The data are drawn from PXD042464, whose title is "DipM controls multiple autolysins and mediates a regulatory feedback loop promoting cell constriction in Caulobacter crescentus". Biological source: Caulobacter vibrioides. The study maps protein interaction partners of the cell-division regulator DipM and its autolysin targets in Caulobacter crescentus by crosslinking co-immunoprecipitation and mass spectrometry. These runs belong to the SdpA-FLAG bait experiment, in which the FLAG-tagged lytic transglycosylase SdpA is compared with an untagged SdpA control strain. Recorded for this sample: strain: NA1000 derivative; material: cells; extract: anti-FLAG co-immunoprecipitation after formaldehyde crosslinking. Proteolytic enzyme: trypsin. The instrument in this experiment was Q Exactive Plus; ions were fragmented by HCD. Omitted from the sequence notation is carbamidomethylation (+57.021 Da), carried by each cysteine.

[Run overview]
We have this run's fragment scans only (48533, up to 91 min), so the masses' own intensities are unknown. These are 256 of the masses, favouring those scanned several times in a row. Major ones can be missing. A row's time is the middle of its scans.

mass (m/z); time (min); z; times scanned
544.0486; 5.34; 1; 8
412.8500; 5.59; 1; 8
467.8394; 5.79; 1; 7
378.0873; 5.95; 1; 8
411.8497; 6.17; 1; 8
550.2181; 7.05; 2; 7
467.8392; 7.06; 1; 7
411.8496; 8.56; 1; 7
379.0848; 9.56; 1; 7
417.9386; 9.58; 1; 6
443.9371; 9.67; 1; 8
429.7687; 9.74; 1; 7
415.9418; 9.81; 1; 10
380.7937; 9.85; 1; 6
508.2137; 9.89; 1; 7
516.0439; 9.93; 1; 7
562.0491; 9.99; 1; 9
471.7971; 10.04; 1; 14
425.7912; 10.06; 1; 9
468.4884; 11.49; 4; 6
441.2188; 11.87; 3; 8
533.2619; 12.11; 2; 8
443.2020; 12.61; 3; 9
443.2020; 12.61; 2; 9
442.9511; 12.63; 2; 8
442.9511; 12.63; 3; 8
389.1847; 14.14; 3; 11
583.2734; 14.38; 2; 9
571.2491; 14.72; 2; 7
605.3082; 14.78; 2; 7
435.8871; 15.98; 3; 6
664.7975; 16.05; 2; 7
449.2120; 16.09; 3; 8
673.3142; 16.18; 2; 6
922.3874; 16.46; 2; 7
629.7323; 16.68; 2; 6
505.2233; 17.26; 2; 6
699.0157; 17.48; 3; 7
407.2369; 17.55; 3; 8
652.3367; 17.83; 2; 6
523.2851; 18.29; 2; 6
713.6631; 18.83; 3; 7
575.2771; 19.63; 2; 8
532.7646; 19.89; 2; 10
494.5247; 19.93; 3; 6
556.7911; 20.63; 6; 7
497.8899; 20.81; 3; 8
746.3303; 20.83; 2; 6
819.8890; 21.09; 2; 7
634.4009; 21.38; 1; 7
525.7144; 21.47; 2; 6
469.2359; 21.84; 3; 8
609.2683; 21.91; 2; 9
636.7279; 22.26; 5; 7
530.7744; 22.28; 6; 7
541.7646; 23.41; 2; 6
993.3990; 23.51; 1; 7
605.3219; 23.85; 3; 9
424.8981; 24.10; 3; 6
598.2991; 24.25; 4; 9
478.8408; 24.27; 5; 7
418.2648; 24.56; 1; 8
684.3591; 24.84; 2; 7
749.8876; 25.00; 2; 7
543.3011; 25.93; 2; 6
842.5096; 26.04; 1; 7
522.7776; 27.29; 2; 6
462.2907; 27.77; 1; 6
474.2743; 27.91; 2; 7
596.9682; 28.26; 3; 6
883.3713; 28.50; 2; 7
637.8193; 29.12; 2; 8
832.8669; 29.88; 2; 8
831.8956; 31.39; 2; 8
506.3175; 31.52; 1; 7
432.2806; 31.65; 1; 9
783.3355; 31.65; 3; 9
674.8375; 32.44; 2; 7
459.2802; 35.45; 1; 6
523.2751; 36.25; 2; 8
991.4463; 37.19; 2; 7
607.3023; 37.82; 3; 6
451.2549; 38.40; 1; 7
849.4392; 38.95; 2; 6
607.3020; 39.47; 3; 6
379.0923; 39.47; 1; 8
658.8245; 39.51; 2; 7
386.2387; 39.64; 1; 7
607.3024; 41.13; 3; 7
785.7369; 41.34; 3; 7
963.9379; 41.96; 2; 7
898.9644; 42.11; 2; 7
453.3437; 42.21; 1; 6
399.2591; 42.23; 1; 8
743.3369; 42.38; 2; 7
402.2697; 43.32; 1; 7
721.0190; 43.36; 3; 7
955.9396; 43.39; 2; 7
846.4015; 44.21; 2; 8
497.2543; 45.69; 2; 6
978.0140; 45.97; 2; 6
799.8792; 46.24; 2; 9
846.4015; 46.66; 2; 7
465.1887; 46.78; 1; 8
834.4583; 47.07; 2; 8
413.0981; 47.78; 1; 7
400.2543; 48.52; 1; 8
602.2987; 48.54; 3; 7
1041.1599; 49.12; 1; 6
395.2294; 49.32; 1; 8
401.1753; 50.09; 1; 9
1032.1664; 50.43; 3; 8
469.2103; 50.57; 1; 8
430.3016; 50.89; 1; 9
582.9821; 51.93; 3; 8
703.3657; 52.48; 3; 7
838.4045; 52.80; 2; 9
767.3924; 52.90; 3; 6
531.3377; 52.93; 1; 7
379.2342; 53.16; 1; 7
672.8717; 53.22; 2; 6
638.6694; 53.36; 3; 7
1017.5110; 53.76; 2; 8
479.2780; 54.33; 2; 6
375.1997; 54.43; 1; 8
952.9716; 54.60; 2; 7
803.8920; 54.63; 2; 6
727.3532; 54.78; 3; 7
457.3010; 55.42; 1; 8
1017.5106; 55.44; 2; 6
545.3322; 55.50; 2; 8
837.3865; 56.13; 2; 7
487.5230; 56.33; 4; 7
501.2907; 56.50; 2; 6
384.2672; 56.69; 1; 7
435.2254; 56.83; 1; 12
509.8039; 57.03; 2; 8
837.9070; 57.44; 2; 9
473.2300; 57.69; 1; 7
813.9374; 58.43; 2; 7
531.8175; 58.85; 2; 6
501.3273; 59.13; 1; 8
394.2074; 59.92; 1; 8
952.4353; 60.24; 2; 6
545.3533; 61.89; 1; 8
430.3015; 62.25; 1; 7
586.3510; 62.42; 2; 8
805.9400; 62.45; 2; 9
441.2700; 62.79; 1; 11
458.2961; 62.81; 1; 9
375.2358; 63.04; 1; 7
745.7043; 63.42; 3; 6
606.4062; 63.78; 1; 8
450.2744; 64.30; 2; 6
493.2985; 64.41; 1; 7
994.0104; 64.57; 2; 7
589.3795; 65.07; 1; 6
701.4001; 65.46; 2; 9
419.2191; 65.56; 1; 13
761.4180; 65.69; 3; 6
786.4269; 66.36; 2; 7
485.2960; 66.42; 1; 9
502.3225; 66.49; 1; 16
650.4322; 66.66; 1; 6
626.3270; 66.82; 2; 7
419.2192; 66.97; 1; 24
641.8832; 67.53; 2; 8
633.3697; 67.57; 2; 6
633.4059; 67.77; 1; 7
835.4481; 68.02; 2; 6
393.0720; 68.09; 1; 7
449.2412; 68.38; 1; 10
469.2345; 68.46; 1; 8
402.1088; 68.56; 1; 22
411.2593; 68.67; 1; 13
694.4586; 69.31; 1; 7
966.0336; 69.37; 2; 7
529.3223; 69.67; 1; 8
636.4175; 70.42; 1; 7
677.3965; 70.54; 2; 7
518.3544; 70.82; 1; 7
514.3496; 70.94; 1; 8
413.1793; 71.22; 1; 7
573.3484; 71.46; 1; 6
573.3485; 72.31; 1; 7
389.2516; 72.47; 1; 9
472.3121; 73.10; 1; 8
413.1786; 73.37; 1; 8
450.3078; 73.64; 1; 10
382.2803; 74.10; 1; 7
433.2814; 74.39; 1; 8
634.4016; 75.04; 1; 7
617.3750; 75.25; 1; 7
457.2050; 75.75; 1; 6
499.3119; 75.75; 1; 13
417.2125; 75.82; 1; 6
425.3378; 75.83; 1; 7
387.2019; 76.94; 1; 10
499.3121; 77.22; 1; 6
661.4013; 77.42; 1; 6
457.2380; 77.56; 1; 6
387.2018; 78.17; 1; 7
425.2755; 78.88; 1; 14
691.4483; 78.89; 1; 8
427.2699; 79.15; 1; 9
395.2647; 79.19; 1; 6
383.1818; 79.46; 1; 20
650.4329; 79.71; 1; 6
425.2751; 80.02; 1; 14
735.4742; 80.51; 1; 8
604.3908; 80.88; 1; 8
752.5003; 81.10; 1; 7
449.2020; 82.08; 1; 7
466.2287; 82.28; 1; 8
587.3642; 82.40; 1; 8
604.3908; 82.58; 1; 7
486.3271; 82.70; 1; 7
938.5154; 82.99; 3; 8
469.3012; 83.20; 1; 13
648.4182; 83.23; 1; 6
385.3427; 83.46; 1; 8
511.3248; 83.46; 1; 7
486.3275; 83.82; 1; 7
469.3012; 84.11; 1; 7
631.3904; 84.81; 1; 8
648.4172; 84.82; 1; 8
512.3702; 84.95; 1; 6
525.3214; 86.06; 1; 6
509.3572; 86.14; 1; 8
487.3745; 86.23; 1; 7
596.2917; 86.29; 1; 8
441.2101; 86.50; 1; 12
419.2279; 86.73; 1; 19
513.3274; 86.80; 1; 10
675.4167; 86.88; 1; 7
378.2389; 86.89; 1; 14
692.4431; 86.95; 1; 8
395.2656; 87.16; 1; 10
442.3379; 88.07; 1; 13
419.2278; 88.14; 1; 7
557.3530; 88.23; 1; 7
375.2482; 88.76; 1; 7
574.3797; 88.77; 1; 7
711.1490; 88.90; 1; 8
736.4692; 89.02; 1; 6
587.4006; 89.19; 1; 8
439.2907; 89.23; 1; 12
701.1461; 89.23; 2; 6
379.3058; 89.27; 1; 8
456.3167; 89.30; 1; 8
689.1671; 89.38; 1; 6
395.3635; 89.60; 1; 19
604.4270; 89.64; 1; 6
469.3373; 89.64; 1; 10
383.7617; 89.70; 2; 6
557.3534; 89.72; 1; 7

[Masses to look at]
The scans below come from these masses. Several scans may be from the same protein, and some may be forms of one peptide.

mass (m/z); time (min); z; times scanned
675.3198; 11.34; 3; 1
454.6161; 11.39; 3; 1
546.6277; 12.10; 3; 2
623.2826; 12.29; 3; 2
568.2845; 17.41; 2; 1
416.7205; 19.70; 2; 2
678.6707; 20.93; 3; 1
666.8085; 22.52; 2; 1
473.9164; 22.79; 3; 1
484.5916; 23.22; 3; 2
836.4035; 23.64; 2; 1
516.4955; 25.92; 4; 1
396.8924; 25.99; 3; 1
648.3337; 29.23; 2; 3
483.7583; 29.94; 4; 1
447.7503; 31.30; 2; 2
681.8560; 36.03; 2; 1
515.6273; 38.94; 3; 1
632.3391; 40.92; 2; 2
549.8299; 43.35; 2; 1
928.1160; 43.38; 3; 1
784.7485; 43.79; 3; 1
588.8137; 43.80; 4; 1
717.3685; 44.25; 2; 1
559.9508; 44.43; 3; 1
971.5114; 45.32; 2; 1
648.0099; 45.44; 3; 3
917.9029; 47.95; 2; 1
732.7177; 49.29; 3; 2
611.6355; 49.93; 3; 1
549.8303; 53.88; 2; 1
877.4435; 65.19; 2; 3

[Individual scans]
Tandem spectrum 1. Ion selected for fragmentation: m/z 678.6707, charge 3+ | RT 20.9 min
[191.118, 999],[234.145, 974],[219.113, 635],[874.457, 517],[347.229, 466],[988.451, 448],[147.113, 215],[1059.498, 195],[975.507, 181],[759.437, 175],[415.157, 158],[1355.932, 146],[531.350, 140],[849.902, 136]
Leading candidate: AFVNRGDNGGATDNNAIISK, probability 90%
Protein: Peptidyl-dipeptidase DCP (CCNA_03816, A0A0H3CG38)
Interpreted peaks:
a2	191.12
y2	234.15
b2	219.11
y8	874.46
y3	347.23
b10	988.45
y1	147.11
b11	1059.50
y9	975.51
y7	759.44
int DNNA	415.16
y5	531.35

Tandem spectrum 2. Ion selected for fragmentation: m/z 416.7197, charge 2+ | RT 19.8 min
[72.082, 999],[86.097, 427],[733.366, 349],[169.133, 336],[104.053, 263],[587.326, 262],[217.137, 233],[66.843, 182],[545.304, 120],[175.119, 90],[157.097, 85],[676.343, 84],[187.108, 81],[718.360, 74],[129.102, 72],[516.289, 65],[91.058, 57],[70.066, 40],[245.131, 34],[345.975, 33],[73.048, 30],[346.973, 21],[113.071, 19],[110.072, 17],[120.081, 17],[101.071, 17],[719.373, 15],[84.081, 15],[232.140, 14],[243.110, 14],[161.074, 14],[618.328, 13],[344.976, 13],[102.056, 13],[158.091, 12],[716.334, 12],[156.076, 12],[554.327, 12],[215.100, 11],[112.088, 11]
Leading candidate: VGMEQLR, probability 98%
Protein: Ferritin superfamily protein (CCNA_00592, A0A0H3C532)
Interpreted peaks:
imm. V	72.08
imm. L/I	86.10
y6	733.37
imm. M	104.05
y4	545.30
y1	175.12
b2	157.10
y5	676.34
a2	129.10
imm. Q	101.07
imm. E	102.06
y1-NH3	158.09
y6-NH3	716.33
imm. R-NH3	112.09

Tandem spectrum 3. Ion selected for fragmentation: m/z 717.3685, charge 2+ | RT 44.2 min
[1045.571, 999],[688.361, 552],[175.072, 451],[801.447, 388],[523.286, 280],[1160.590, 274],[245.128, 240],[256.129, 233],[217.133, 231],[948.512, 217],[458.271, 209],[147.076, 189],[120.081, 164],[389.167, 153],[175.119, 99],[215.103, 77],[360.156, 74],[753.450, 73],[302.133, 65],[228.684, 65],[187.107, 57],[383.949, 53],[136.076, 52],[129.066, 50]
Leading candidate: SSVDPFLTESPVR, probability 99%
Protein: Peptidyl-dipeptidase DCP (CCNA_03816, A0A0H3CG38)
Interpreted peaks:
y9	1045.57
y6	688.36
b2	175.07
y7	801.45
y9 2+	523.29
y10	1160.59
int PF	245.13
b3-H2O	256.13
int PF-CO	217.13
y8	948.51
y4	458.27
a2	147.08
imm. F	120.08
b4	389.17
y1	175.12
int VD	215.10
int DPF	360.16
int SVD	302.13
int SV	187.11

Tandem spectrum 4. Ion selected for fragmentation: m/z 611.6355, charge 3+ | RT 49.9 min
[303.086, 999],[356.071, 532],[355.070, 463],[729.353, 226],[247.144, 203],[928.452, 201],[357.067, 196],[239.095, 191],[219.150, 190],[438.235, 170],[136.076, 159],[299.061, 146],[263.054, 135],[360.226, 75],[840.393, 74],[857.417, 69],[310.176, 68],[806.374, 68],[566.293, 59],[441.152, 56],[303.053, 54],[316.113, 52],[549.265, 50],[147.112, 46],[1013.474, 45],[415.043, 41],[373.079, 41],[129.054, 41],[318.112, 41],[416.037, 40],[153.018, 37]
Leading candidate: VFLMGEEVAQYQGAYK, probability 99%
Protein: Pyruvate dehydrogenase E1 component subunit beta (CCNA_01800, A0A0H3C950)
Interpreted peaks:
y6	729.35
b2	247.14
y8	928.45
a2	219.15
y4	438.24
imm. Y	136.08
b3	360.23
y7-NH3	840.39
y7	857.42
y2	310.18
b7	806.37
y5	566.29
int GEE	316.11
y5-NH3	549.27
y1	147.11
int MGE	318.11

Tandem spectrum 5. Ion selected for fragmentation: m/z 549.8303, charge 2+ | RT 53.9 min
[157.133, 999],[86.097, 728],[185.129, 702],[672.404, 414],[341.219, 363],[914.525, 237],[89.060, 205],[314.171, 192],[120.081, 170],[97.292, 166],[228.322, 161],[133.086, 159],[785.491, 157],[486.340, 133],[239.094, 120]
Leading candidate: AIEIADLVVR, probability 90%
Protein: ABC transporter, ATP-binding protein (CCNA_01586, A0A0H3C8C0)
Interpreted peaks:
a2	157.13
imm. L/I	86.10
b2	185.13
y6	672.40
y8	914.53
b3	314.17
y7	785.49
y4	486.34

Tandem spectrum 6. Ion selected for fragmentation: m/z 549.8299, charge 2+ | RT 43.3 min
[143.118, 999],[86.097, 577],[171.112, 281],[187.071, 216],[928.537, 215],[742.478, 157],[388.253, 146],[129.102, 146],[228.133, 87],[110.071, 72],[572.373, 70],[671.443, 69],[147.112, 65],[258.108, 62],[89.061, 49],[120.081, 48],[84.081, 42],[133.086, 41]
Leading candidate: GIGEAVALGLAK, probability 99%
Protein: Short chain dehydrogenase (CCNA_01728, A0A0H3C836)
Interpreted peaks:
a2	143.12
imm. L/I	86.10
b2	171.11
int GE	187.07
y10	928.54
y8	742.48
y4	388.25
y1-H2O	129.10
b3	228.13
y6	572.37
y7	671.44
y1	147.11
int GEA	258.11
imm. K-NH3	84.08

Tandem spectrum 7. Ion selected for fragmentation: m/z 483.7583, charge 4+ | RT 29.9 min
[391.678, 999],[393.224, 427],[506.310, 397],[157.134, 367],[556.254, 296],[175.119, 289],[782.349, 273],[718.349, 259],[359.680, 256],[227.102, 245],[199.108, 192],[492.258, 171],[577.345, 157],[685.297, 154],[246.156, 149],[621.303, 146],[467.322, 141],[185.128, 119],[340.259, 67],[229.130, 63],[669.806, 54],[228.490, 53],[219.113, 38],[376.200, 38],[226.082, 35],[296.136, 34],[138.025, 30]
Leading candidate: LSAHYDKINQNAALFAR, probability 90%
Protein: Peptidyl-dipeptidase DCP (CCNA_03816, A0A0H3CG38)
Interpreted peaks:
y3	393.22
y4	506.31
y1	175.12
y5	577.35
y2	246.16
y2-NH3	229.13
y3-NH3	376.20
int SAH	296.14

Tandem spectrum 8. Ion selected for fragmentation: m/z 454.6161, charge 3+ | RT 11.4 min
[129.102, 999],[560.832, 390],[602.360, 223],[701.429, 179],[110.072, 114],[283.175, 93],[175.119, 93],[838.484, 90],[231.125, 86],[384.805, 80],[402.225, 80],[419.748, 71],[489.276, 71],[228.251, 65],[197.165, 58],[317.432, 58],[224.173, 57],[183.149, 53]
Leading candidate: KLPGKHVIVNTR, probability 99%
Protein: Peptidyl-dipeptidase DCP (CCNA_03816, A0A0H3CG38)
Interpreted peaks:
y10 2+	560.83
y5	602.36
y6	701.43
imm. H	110.07
int PGK	283.18
y1	175.12
y7	838.48
y7 2+	419.75
y4	489.28
b2-H2O	224.17

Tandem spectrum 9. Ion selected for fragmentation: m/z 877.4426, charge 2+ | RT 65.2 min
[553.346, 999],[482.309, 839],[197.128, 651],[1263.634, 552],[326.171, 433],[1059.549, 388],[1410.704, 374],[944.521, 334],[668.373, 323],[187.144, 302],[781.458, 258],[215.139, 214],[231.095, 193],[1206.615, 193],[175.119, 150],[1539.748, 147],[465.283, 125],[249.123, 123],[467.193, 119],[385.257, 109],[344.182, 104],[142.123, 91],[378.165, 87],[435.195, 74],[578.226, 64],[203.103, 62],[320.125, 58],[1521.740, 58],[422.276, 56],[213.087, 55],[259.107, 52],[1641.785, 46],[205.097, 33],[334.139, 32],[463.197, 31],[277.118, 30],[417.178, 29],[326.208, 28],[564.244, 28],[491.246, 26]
Leading candidate: ITEFGFDYLDAPPLR, probability 99%
Protein: Pyruvate dehydrogenase E1 component subunit beta (CCNA_01800, A0A0H3C950)
Interpreted peaks:
y5	553.35
y4	482.31
b2-H2O	197.13
y11	1263.63
b3-H2O	326.17
y9	1059.55
y12	1410.70
y8	944.52
y6	668.37
a2	187.14
y7	781.46
b2	215.14
y10	1206.62
y1	175.12
y13	1539.75
y4-NH3	465.28
int EF-CO	249.12
int FGFD	467.19
y3	385.26
b3	344.18
int TEF	378.17
int GFD	320.13
y13-H2O	1521.74
int EF-H2O	259.11
int FG	205.10
int EFG	334.14
int EF	277.12
b4	491.25

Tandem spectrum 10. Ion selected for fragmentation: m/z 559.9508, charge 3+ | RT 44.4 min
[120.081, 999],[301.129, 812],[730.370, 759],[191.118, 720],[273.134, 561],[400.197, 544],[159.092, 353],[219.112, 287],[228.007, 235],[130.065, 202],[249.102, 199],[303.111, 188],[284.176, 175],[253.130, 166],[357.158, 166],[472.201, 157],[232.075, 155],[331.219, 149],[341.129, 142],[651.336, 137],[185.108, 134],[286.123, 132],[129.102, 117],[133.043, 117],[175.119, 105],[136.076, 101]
Leading candidate: AFGTVGLAEEAWDRR, probability 90%
Protein: ABC transporter, ATP-binding protein (CCNA_01586, A0A0H3C8C0)
Interpreted peaks:
imm. F	120.08
y13 2+	730.37
a2	191.12
imm. W	159.09
b2	219.11
y2	331.22
y11 2+	651.34
y1	175.12

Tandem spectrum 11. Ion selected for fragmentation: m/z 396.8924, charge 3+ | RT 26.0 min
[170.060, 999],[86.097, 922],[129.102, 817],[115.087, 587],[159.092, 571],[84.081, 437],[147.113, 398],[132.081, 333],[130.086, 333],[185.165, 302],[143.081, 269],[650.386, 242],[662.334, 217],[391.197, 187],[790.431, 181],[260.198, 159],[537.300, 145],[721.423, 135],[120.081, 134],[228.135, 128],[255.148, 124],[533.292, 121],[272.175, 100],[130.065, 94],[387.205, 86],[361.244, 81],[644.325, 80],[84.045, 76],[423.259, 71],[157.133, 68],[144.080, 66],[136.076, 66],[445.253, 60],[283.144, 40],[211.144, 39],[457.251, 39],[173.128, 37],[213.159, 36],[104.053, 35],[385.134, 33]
Leading candidate: WLVKEGDTIK, probability 99%
Protein: Pyruvate dehydrogenase E1 component subunit beta (CCNA_01800, A0A0H3C950)
Interpreted peaks:
imm. L/I	86.10
y1-H2O	129.10
imm. W	159.09
imm. K-NH3	84.08
y1	147.11
y1-NH3	130.09
y6	662.33
y7	790.43
y2	260.20
y5	533.29
a2	272.18
y7-NH3 2+	387.21
y3	361.24
y6-H2O	644.33
imm. E-H2O	84.05
y8 2+	445.25
Probably co-isolated: AALNYLK [z=2] - b2 143.08, y3 423.26, y4 537.30, y5 650.39, y6 721.42

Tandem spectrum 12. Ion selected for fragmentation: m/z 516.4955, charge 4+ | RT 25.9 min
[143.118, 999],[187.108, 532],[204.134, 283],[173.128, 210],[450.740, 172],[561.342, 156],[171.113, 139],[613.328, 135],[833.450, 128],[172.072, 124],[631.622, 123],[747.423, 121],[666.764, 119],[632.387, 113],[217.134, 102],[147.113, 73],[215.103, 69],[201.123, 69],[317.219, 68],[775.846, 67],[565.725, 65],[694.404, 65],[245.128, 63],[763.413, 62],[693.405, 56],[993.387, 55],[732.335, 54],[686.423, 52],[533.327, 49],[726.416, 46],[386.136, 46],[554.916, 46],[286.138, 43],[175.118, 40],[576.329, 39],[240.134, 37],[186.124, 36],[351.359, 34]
Leading candidate: GIDVQSHCEHHMAPFLGK, probability 99%
Protein: GTP cyclohydrolase 1 (folE, Q9AAY3)
Interpreted peaks:
a2	143.12
y2-NH3	187.11
y2	204.13
y8 2+	450.74
y5	561.34
b2	171.11
y16 3+	631.62
y6	632.39
int PF-CO	217.13
y1	147.11
int DV	215.10
y3	317.22
y13 2+	775.85
int PF	245.13
y7	763.41
y12 2+	732.34
b3	286.14
y2-H2O	186.12

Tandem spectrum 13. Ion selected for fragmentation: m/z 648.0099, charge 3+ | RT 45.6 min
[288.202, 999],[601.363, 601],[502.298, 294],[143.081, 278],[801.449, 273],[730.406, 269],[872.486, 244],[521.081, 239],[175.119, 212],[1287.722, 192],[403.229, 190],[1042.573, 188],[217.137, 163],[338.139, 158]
Leading candidate: AAEELEKEGIAAEVVDLR, probability 99%
Protein: Pyruvate dehydrogenase E1 component subunit beta (CCNA_01800, A0A0H3C950)
Interpreted peaks:
y2	288.20
y5	601.36
y4	502.30
b2	143.08
y7	801.45
y6	730.41
y8	872.49
y1	175.12
y3	403.23
y10	1042.57

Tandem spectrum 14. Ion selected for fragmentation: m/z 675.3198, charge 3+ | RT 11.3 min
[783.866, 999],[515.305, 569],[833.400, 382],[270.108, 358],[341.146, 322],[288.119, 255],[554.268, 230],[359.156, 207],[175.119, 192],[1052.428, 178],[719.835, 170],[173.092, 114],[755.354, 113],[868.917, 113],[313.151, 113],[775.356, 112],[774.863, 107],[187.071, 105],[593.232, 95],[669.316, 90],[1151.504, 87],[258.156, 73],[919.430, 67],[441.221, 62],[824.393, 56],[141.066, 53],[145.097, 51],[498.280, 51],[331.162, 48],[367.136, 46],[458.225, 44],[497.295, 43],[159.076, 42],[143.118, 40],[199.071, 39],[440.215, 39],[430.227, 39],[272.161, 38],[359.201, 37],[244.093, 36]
Leading candidate: ADTAVGATTEPEHGGDPSRR, probability 99%
Protein: Ubiquinol-cytochrome c reductase iron-sulfur subunit (CCNA_00505, A0A0H3C5K1)
Interpreted peaks:
y15 2+	783.87
y4	515.31
y16 2+	833.40
b3-H2O	270.11
b4-H2O	341.15
b3	288.12
y10 2+	554.27
b4	359.16
y1	175.12
y13 2+	719.84
int TA	173.09
y14 2+	755.35
y17 2+	868.92
y15-NH3 2+	775.36
y15-H2O 2+	774.86
b2	187.07
int PEHGGD	593.23
y12 2+	669.32
y4 2+	258.16
y8 2+	441.22
y16-H2O 2+	824.39
int TA-CO	145.10
y4-NH3	498.28
a4	331.16
int HGGD	367.14
b5	458.23
y4-H2O	497.30
a2	159.08
b5-H2O	440.22
a5	430.23
int TAV	272.16

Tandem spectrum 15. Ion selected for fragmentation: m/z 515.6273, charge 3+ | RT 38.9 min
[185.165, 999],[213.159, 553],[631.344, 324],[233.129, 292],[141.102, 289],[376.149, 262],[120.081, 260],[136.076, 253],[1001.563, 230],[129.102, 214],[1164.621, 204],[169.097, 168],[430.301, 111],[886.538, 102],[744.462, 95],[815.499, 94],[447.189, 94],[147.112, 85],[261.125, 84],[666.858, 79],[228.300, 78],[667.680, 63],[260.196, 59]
Leading candidate: VIAPYDAADAKGLLK, probability 99%
Protein: Pyruvate dehydrogenase E1 component subunit beta (CCNA_01800, A0A0H3C950)
Interpreted peaks:
a2	185.17
b2	213.16
y12 2+	631.34
int PY-CO	233.13
int AP-CO	141.10
int PYD	376.15
imm. Y	136.08
y10	1001.56
y1-H2O	129.10
y11	1164.62
int AP	169.10
y4	430.30
y9	886.54
y7	744.46
y8	815.50
int APYD	447.19
y1	147.11
int PY	261.13
y13 2+	666.86
y2	260.20

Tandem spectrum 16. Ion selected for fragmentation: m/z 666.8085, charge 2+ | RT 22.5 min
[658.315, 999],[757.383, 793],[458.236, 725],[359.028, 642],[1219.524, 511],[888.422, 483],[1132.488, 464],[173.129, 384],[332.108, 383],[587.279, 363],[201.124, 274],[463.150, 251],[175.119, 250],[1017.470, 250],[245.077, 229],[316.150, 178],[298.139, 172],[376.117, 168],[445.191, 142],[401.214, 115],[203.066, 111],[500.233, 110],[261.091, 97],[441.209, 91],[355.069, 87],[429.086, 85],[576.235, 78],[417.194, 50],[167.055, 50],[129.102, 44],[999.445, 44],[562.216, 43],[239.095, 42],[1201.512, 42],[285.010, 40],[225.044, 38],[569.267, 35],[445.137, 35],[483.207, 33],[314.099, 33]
Leading candidate: ISDEMVAEGPER, probability 99%
Protein: ABC transporter, ATP-binding protein (CCNA_01586, A0A0H3C8C0)
Interpreted peaks:
y6	658.32
y7	757.38
y4	458.24
y11	1219.52
y8	888.42
y10	1132.49
a2	173.13
int SDE	332.11
y5	587.28
b2	201.12
int SDEM	463.15
y1	175.12
y9	1017.47
int DE	245.08
b3	316.15
b3-H2O	298.14
int DEM	376.12
b4	445.19
y3	401.21
int SD	203.07
y9-H2O 2+	500.23
int EM	261.09
y4-NH3	441.21
b5	576.24
y11-H2O	1201.51
y5-H2O	569.27
int SDE-H2O	314.10

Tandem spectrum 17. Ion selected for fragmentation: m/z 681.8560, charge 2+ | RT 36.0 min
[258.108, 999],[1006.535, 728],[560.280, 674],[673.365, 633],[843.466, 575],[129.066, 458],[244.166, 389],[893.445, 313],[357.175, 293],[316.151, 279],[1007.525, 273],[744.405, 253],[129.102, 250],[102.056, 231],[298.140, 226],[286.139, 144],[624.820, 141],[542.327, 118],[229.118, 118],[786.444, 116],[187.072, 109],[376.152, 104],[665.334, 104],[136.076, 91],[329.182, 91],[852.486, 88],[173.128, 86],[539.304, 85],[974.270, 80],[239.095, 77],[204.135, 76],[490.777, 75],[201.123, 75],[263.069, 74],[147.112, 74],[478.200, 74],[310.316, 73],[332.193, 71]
Leading candidate: AGEVYGLLGGNGAGK, probability 99%
Protein: ABC transporter, ATP-binding protein (CCNA_01586, A0A0H3C8C0)
Interpreted peaks:
b3	258.11
y11	1006.54
y7	560.28
y8	673.37
y10	843.47
b2	129.07
b4	357.18
y1-H2O	129.10
imm. E	102.06
int GEV	286.14
int EV	229.12
y9	786.44
int GE	187.07
imm. Y	136.08
a4	329.18
y2	204.14
int EV-CO	201.12
y1	147.11
y4	332.19

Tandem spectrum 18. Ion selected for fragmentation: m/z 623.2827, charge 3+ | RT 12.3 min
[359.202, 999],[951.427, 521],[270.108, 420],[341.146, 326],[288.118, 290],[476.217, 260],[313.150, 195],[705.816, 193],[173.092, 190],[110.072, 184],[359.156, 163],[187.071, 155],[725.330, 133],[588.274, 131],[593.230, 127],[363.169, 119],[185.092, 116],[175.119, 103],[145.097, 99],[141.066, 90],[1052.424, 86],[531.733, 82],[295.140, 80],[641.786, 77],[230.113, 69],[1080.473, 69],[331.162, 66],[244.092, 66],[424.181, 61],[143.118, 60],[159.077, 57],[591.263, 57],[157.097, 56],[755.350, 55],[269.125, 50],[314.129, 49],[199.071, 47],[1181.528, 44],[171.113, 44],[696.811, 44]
Compared with scan 14, this peptide measures about 156.11 Da lighter. The peaks in common include that scan's b2, b3, b4 and y1. Shifted by that mass, divided by the ion's charge: that scan's y4 to 359.20 (y3 here), y8 2+ to 363.17 (y7 2+ here), y10 2+ to 476.22 (y9 2+ here), y12 2+ to 591.26 (y11 2+ here), y13 2+ to 641.79 (y12 2+ here).
Leading candidate: ADTAVGATTEPEHGGDPSR, probability 99%
Protein: Ubiquinol-cytochrome c reductase iron-sulfur subunit (CCNA_00505, A0A0H3C5K1)
Interpreted peaks:
y3	359.20
y9	951.43
b3-H2O	270.11
b4-H2O	341.15
b3	288.12
y9 2+	476.22
y14 2+	705.82
int TA	173.09
imm. H	110.07
b4	359.16
b2	187.07
y7	725.33
y6	588.27
int PEHGGD	593.23
y7 2+	363.17
int PS	185.09
y1	175.12
int TA-CO	145.10
y10-H2O 2+	531.73
y12 2+	641.79
int GAT	230.11
y10	1080.47
a4	331.16
int AV-CO	143.12
a2	159.08
y11 2+	591.26
int VG	157.10
y15 2+	755.35
y11	1181.53
int AV	171.11
y14-H2O 2+	696.81

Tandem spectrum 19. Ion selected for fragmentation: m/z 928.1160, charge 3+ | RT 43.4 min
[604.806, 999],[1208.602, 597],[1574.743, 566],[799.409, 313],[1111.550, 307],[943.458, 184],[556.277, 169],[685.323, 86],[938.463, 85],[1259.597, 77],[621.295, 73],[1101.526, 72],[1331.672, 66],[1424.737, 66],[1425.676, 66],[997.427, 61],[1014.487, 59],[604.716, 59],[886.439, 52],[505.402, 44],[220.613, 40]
Leading candidate: RMPNWPGVYTGVTDPPAGSPGAEAQAR, probability 90%
Protein: Ferritin superfamily protein (CCNA_00592, A0A0H3C532)
Interpreted peaks:
y13 2+	604.81
y13	1208.60
b14	1574.74
y8	799.41
y12	1111.55
y10	943.46
y12 2+	556.28
b5	685.32
b8	938.46
b11	1259.60
b11-H2O 2+	621.30
b9	1101.53
y11	1014.49
y9	886.44

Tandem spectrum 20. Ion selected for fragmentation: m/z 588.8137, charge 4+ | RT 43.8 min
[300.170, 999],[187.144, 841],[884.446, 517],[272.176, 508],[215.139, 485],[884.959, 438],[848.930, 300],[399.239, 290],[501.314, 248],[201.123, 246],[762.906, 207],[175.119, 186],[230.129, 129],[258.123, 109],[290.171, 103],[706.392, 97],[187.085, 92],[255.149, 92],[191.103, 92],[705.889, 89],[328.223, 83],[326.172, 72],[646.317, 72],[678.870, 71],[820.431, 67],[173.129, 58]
Leading candidate: TLLAWAGDNPEREGLIDTPKR, probability 90%
Protein: GTP cyclohydrolase 1 (folE, Q9AAY3)
Interpreted peaks:
a2	187.14
y16 2+	884.45
b2	215.14
y15 2+	848.93
y4	501.31
y13 2+	762.91
y1	175.12
int AW-CO	230.13
int AW	258.12
y12 2+ 13C	706.39
y12 2+	705.89
b3	328.22
y14 2+	820.43

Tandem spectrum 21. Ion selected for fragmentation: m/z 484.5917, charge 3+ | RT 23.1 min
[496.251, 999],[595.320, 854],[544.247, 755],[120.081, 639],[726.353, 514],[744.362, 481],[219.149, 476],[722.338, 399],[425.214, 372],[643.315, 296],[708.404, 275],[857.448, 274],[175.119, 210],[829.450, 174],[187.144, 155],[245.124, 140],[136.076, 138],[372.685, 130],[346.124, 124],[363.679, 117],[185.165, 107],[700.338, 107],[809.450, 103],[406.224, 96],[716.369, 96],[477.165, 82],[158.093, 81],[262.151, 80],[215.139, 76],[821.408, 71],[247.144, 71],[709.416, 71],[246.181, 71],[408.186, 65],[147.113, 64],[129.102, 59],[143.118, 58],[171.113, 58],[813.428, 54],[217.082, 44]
Leading candidate: RQGSDVTLVAYSR, probability 99%
Protein: Pyruvate dehydrogenase E1 component subunit beta (CCNA_01800, A0A0H3C950)
Interpreted peaks:
y4	496.25
y5	595.32
b5	544.25
b7-H2O	726.35
b7	744.36
y3	425.21
b6	643.32
y6	708.40
b8	857.45
y1	175.12
a8	829.45
int TL-CO	187.14
y2-NH3	245.12
imm. Y	136.08
b7 2+	372.69
b7-H2O 2+	363.68
y7	809.45
a7	716.37
y1-NH3	158.09
y2	262.15
int TL	215.14
y3-NH3	408.19
int VA-CO	143.12
int VA	171.11

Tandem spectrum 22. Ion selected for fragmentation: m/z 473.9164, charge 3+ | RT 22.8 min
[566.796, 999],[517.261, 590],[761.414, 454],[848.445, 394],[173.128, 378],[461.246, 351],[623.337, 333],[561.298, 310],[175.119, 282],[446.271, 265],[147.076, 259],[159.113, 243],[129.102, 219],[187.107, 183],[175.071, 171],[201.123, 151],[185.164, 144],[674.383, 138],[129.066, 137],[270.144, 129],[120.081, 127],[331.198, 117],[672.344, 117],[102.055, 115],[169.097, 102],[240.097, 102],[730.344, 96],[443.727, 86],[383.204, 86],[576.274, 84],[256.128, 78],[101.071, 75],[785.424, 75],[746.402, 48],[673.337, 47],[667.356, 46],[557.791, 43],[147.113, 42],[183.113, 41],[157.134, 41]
Leading candidate: SSIVFRGPN[Deamidated]GAASR, probability 99%
Protein: Pyruvate dehydrogenase E1 component subunit beta (CCNA_01800, A0A0H3C950)
Interpreted peaks:
y11 2+	566.80
y10 2+	517.26
int SI-CO	173.13
y5	461.25
y12 2+	623.34
y1	175.12
a2	147.08
b2	175.07
int SI	201.12
int GA	129.07
b3-H2O	270.14
imm. F	120.08
y8	730.34
y9 2+	443.73
y6	576.27
int GA-CO	101.07
y11-H2O 2+	557.79
int SI-H2O	183.11

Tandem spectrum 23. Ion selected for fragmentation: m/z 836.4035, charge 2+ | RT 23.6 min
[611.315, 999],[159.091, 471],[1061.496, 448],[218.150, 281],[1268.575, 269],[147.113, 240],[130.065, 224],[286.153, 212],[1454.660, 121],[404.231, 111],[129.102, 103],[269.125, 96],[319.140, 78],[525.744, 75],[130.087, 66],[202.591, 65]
Leading candidate: ERPIDPGSSEEAWAK, probability 90%
Protein: Peptidoglycan-associated lipoprotein (pal, A0A0H3CC28)
Interpreted peaks:
b5	611.32
imm. W	159.09
y10	1061.50
y2	218.15
b12	1268.58
y1	147.11
b2	286.15
b13	1454.66
y3	404.23
y1-H2O	129.10
b2-NH3	269.13
b10-H2O 2+	525.74
y1-NH3	130.09

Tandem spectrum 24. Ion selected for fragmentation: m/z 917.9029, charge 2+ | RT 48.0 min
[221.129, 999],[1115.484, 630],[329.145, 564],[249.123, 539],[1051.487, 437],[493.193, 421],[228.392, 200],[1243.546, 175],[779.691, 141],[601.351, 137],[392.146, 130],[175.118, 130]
Leading candidate: TFEDVQGYDDM[Oxidation]VMLR, probability 60%; or TFEDVQGYDDMVM[Oxidation]LR, probability 30%
Protein: GTP cyclohydrolase 1 (folE, Q9AAY3)
Interpreted peaks (first sequence):
a2	221.13
y9	1115.48
b2	249.12
y9-CH4SO	1051.49
b4	493.19
y10	1243.55
y5-CH4SO	601.35
int FED	392.15
y1	175.12

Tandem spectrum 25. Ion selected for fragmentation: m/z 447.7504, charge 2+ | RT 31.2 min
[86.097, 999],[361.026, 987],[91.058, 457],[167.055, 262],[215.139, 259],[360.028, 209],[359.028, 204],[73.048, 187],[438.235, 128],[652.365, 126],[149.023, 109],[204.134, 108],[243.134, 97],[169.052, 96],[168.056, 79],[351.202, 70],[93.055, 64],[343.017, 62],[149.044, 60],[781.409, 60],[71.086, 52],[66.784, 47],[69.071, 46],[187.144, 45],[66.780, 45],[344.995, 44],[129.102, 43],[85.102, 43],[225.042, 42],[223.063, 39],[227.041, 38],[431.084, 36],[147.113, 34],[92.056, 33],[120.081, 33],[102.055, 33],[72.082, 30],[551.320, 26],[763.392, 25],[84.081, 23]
Leading candidate: IETISFGK, probability 99%
Protein: Peptidoglycan-associated lipoprotein (pal, A0A0H3CC28)
Interpreted peaks:
imm. L/I	86.10
a2	215.14
y4	438.24
y6	652.37
y2	204.13
b2	243.13
y3	351.20
y7	781.41
y1-H2O	129.10
y1	147.11
imm. F	120.08
imm. E	102.06
y5	551.32
y7-H2O	763.39
imm. K-NH3	84.08

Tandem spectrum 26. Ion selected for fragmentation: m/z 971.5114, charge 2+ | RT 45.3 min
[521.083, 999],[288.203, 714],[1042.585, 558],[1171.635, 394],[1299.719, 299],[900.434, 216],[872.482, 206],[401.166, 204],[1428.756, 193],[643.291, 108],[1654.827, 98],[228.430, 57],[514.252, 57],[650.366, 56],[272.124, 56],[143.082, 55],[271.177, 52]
The same neutral mass as scan 13, in a different charge state and at about the same time. Shared peaks include that scan's b2, y2, y8 and y10.
Leading candidate: AAEELEKEGIAAEVVDLR, probability 99%
Protein: Pyruvate dehydrogenase E1 component subunit beta (CCNA_01800, A0A0H3C950)
Interpreted peaks:
y2	288.20
y10	1042.59
y11	1171.64
y12	1299.72
b8	900.43
y8	872.48
b4	401.17
y13	1428.76
b6	643.29
b16	1654.83
b5	514.25
y12 2+	650.37
b3	272.12
b2	143.08
y2-NH3	271.18

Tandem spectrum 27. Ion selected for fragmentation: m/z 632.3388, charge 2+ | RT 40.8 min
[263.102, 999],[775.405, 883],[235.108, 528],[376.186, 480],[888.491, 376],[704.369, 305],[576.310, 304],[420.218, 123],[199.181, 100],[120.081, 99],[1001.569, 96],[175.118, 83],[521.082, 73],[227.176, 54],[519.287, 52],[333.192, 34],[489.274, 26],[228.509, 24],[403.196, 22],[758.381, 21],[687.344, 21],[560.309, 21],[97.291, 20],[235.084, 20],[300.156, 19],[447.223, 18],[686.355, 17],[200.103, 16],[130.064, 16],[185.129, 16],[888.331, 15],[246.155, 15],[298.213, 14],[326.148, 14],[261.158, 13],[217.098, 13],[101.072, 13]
Leading candidate: DFLIAQGVSSAR, probability 99%
Protein: Peptidoglycan-associated lipoprotein (pal, A0A0H3CC28)
Interpreted peaks:
b2	263.10
y8	775.41
a2	235.11
b3	376.19
y9	888.49
y7	704.37
y6	576.31
y4	420.22
int LI-CO	199.18
imm. F	120.08
y10	1001.57
y1	175.12
int LI	227.18
y5	519.29
y3	333.19
b4	489.27
y4-NH3	403.20
y8-NH3	758.38
y7-NH3	687.34
b5	560.31
y7-H2O	686.36
int AQ	200.10
int IA	185.13
y2	246.16
int LIA	298.21
int FL	261.16
imm. Q	101.07

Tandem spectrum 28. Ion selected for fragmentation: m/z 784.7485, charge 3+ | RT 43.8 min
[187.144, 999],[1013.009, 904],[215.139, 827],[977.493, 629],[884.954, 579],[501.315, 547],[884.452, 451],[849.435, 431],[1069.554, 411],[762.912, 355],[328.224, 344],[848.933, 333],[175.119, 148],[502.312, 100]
Same neutral mass as scan 20, at another charge and at about the same time. Shared peaks include scan 20's b2, b3, y1, y4, y13 2+, y15 2+ and y16 2+.
Leading candidate: TLLAWAGDNPEREGLIDTPKR, probability 90%
Protein: GTP cyclohydrolase 1 (folE, Q9AAY3)
Interpreted peaks:
a2	187.14
y18 2+	1013.01
b2	215.14
y17 2+	977.49
y16 2+ 13C	884.95
y4	501.32
y16 2+	884.45
y15 2+ 13C	849.44
y19 2+	1069.55
y13 2+	762.91
b3	328.22
y15 2+	848.93
y1	175.12

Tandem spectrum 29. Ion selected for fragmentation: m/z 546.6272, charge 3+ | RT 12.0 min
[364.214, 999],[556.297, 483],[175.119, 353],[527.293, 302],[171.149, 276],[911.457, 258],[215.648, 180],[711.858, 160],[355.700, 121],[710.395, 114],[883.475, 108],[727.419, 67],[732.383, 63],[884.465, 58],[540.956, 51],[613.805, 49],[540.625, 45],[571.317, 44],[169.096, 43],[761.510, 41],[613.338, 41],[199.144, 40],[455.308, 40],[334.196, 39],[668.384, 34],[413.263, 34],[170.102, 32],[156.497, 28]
Leading candidate: VVGRDPASEPAEVRR, probability 90%
Protein: ABC transporter, ATP-binding protein (CCNA_01586, A0A0H3C8C0)
Interpreted peaks:
y6 2+	364.21
y10 2+	556.30
y1	175.12
b5	527.29
a2	171.15
b9	911.46
y3 2+	215.65
y13-NH3 2+	711.86
y6-NH3 2+	355.70
y6-NH3	710.40
y6	727.42
b14 2+	732.38
precursor-NH3 3+	540.96
y11 2+	613.81
precursor-H2O 3+	540.63
int PA	169.10
y5-NH3	613.34
b2	199.14
y3-NH3	413.26

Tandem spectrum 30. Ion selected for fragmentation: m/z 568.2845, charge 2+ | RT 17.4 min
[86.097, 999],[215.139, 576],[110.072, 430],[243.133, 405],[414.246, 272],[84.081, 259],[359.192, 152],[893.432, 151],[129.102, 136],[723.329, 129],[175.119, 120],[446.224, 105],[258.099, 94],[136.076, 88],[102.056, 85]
Leading candidate: IEAVYNSPDK, probability 90%
Protein: Peptidyl-dipeptidase DCP (CCNA_03816, A0A0H3CG38)
Interpreted peaks:
imm. L/I	86.10
a2	215.14
b2	243.13
imm. K-NH3	84.08
y3	359.19
y8	893.43
y1-H2O	129.10
y6	723.33
y4	446.22
imm. Y	136.08
imm. E	102.06

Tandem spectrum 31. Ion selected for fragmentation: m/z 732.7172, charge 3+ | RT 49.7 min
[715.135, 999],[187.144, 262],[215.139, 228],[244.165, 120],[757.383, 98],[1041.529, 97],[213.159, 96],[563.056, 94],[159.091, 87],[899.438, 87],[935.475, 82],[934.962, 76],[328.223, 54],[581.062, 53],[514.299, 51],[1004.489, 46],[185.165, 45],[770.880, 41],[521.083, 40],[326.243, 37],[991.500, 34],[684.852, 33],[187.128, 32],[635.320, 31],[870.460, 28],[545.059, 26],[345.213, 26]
Relative to scan 28, this peptide measures about 156.09 Da lighter. Recurring here: that scan's b2 and b3. Moved by the same mass, divided by the ion's charge: scan 28's y4 to 345.21 (y3 here), y13 2+ to 684.85 (y12 2+ here), y15 2+ to 770.88 (y14 2+ here), y17 2+ to 899.44 (y16 2+ here), y18 2+ to 934.96 (y17 2+ here).
Leading candidate: TLLAWAGDNPEREGLIDTPK, probability 90%
Protein: GTP cyclohydrolase 1 (folE, Q9AAY3)
Interpreted peaks:
a2	187.14
b2	215.14
y2	244.17
imm. W	159.09
y16 2+	899.44
y17 2+	934.96
b3	328.22
y14 2+	770.88
y18 2+	991.50
y12 2+	684.85
y3	345.21
Probably co-isolated: VILVGNLGADPEIR [z=2] - b2 213.16, b3 326.24, y4 514.30, y7 757.38, y8 870.46, y10 1041.53

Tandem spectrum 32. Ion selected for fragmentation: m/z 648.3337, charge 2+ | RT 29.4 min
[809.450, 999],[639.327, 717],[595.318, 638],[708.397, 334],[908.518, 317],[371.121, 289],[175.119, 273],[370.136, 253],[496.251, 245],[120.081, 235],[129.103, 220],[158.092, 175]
Compared with scan 21, this peptide measures about 156.10 Da lighter. Recurring here: that scan's y1, y4, y5, y6 and y7.
Leading candidate: QGSDVTLVAYSR, probability 99%
Protein: Pyruvate dehydrogenase E1 component subunit beta (CCNA_01800, A0A0H3C950)
Interpreted peaks:
y7	809.45
precursor-H2O 2+	639.33
y5	595.32
y6	708.40
y8	908.52
b4-NH3	371.12
y1	175.12
b4-H2O	370.14
y4	496.25
a2	158.09

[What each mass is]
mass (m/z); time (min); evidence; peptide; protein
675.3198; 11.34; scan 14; ADTAVGATTEPEHGGDPSRR; Ubiquinol-cytochrome c reductase iron-sulfur subunit (A0A0H3C5K1)
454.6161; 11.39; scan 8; KLPGKHVIVNTR; Peptidyl-dipeptidase DCP (A0A0H3CG38)
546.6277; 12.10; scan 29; VVGRDPASEPAEVRR; ABC transporter, ATP-binding protein (A0A0H3C8C0)
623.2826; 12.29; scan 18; ADTAVGATTEPEHGGDPSR; Ubiquinol-cytochrome c reductase iron-sulfur subunit (A0A0H3C5K1)
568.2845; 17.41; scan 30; IEAVYNSPDK; Peptidyl-dipeptidase DCP (A0A0H3CG38)
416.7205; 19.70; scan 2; VGMEQLR; Ferritin superfamily protein (A0A0H3C532)
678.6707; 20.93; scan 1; AFVNRGDNGGATDNNAIISK; Peptidyl-dipeptidase DCP (A0A0H3CG38)
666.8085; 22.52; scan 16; ISDEMVAEGPER; ABC transporter, ATP-binding protein (A0A0H3C8C0)
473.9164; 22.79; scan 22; SSIVFRGPN[Deamidated]GAASR; Pyruvate dehydrogenase E1 component subunit beta (A0A0H3C950)
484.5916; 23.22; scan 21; RQGSDVTLVAYSR; Pyruvate dehydrogenase E1 component subunit beta (A0A0H3C950)
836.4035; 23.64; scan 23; ERPIDPGSSEEAWAK; pal
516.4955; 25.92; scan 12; GIDVQSHCEHHMAPFLGK; folE
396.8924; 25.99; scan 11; WLVKEGDTIK; Pyruvate dehydrogenase E1 component subunit beta (A0A0H3C950)
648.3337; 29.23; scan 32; QGSDVTLVAYSR; Pyruvate dehydrogenase E1 component subunit beta (A0A0H3C950)
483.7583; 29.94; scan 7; LSAHYDKINQNAALFAR; Peptidyl-dipeptidase DCP (A0A0H3CG38)
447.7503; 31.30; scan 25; IETISFGK; pal
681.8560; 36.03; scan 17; AGEVYGLLGGNGAGK; ABC transporter, ATP-binding protein (A0A0H3C8C0)
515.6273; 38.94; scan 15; VIAPYDAADAKGLLK; Pyruvate dehydrogenase E1 component subunit beta (A0A0H3C950)
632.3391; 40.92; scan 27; DFLIAQGVSSAR; pal
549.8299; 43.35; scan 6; GIGEAVALGLAK; Short chain dehydrogenase (A0A0H3C836)
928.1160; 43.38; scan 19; RMPNWPGVYTGVTDPPAGSPGAEAQAR; Ferritin superfamily protein (A0A0H3C532)
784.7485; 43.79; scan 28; TLLAWAGDNPEREGLIDTPKR; folE
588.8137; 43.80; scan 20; TLLAWAGDNPEREGLIDTPKR; folE
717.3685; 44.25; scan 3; SSVDPFLTESPVR; Peptidyl-dipeptidase DCP (A0A0H3CG38)
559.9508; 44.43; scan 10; AFGTVGLAEEAWDRR; ABC transporter, ATP-binding protein (A0A0H3C8C0)
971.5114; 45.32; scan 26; AAEELEKEGIAAEVVDLR; Pyruvate dehydrogenase E1 component subunit beta (A0A0H3C950)
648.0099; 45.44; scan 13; AAEELEKEGIAAEVVDLR; Pyruvate dehydrogenase E1 component subunit beta (A0A0H3C950)
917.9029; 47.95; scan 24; TFEDVQGYDDM[Oxidation]VMLR (site uncertain); folE
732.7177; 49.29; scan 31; TLLAWAGDNPEREGLIDTPK; folE
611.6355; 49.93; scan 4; VFLMGEEVAQYQGAYK; Pyruvate dehydrogenase E1 component subunit beta (A0A0H3C950)
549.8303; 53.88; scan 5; AIEIADLVVR; ABC transporter, ATP-binding protein (A0A0H3C8C0)
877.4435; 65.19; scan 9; ITEFGFDYLDAPPLR; Pyruvate dehydrogenase E1 component subunit beta (A0A0H3C950)

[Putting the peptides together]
- Scans 1, 3, 7, 8 and 30: 5 peptides of Peptidyl-dipeptidase DCP (CCNA_03816, A0A0H3CG38). These scans cover residues 125-151, 236-260 and 269-288 of its 708 residues.
- Scans 2 and 19: 2 peptides of Ferritin superfamily protein (CCNA_00592, A0A0H3C532). These scans cover residues 191-197 and 280-306 of its 355 residues.
- Scans 4, 9, 11, 13, 15, 21, 22, 26 and 32: 8 peptides of Pyruvate dehydrogenase E1 component subunit beta (CCNA_01800, A0A0H3C950). These scans cover residues 21-30, 148-163, 235-248, 269-283, 324-336, 344-361 and 401-415 of its 450 residues.
- Scans 5, 10, 16, 17 and 29: 5 peptides of ABC transporter, ATP-binding protein (CCNA_01586, A0A0H3C8C0). These scans cover residues 6-15, 31-45, 65-79, 119-133 and 214-225 of its 241 residues.
- Scans 12, 20, 24, 28 and 31: 4 peptides of GTP cyclohydrolase 1 (folE, Q9AAY3). These scans cover residues 38-58 and 81-113 of its 212 residues.
- Scans 14 and 18: 2 peptides of Ubiquinol-cytochrome c reductase iron-sulfur subunit (CCNA_00505, A0A0H3C5K1). These scans cover residues 2-21 of its 183 residues.
- Scans 23, 25 and 27: 3 peptides of Peptidoglycan-associated lipoprotein (pal, A0A0H3CC28). These scans cover residues 141-175 of its 188 residues.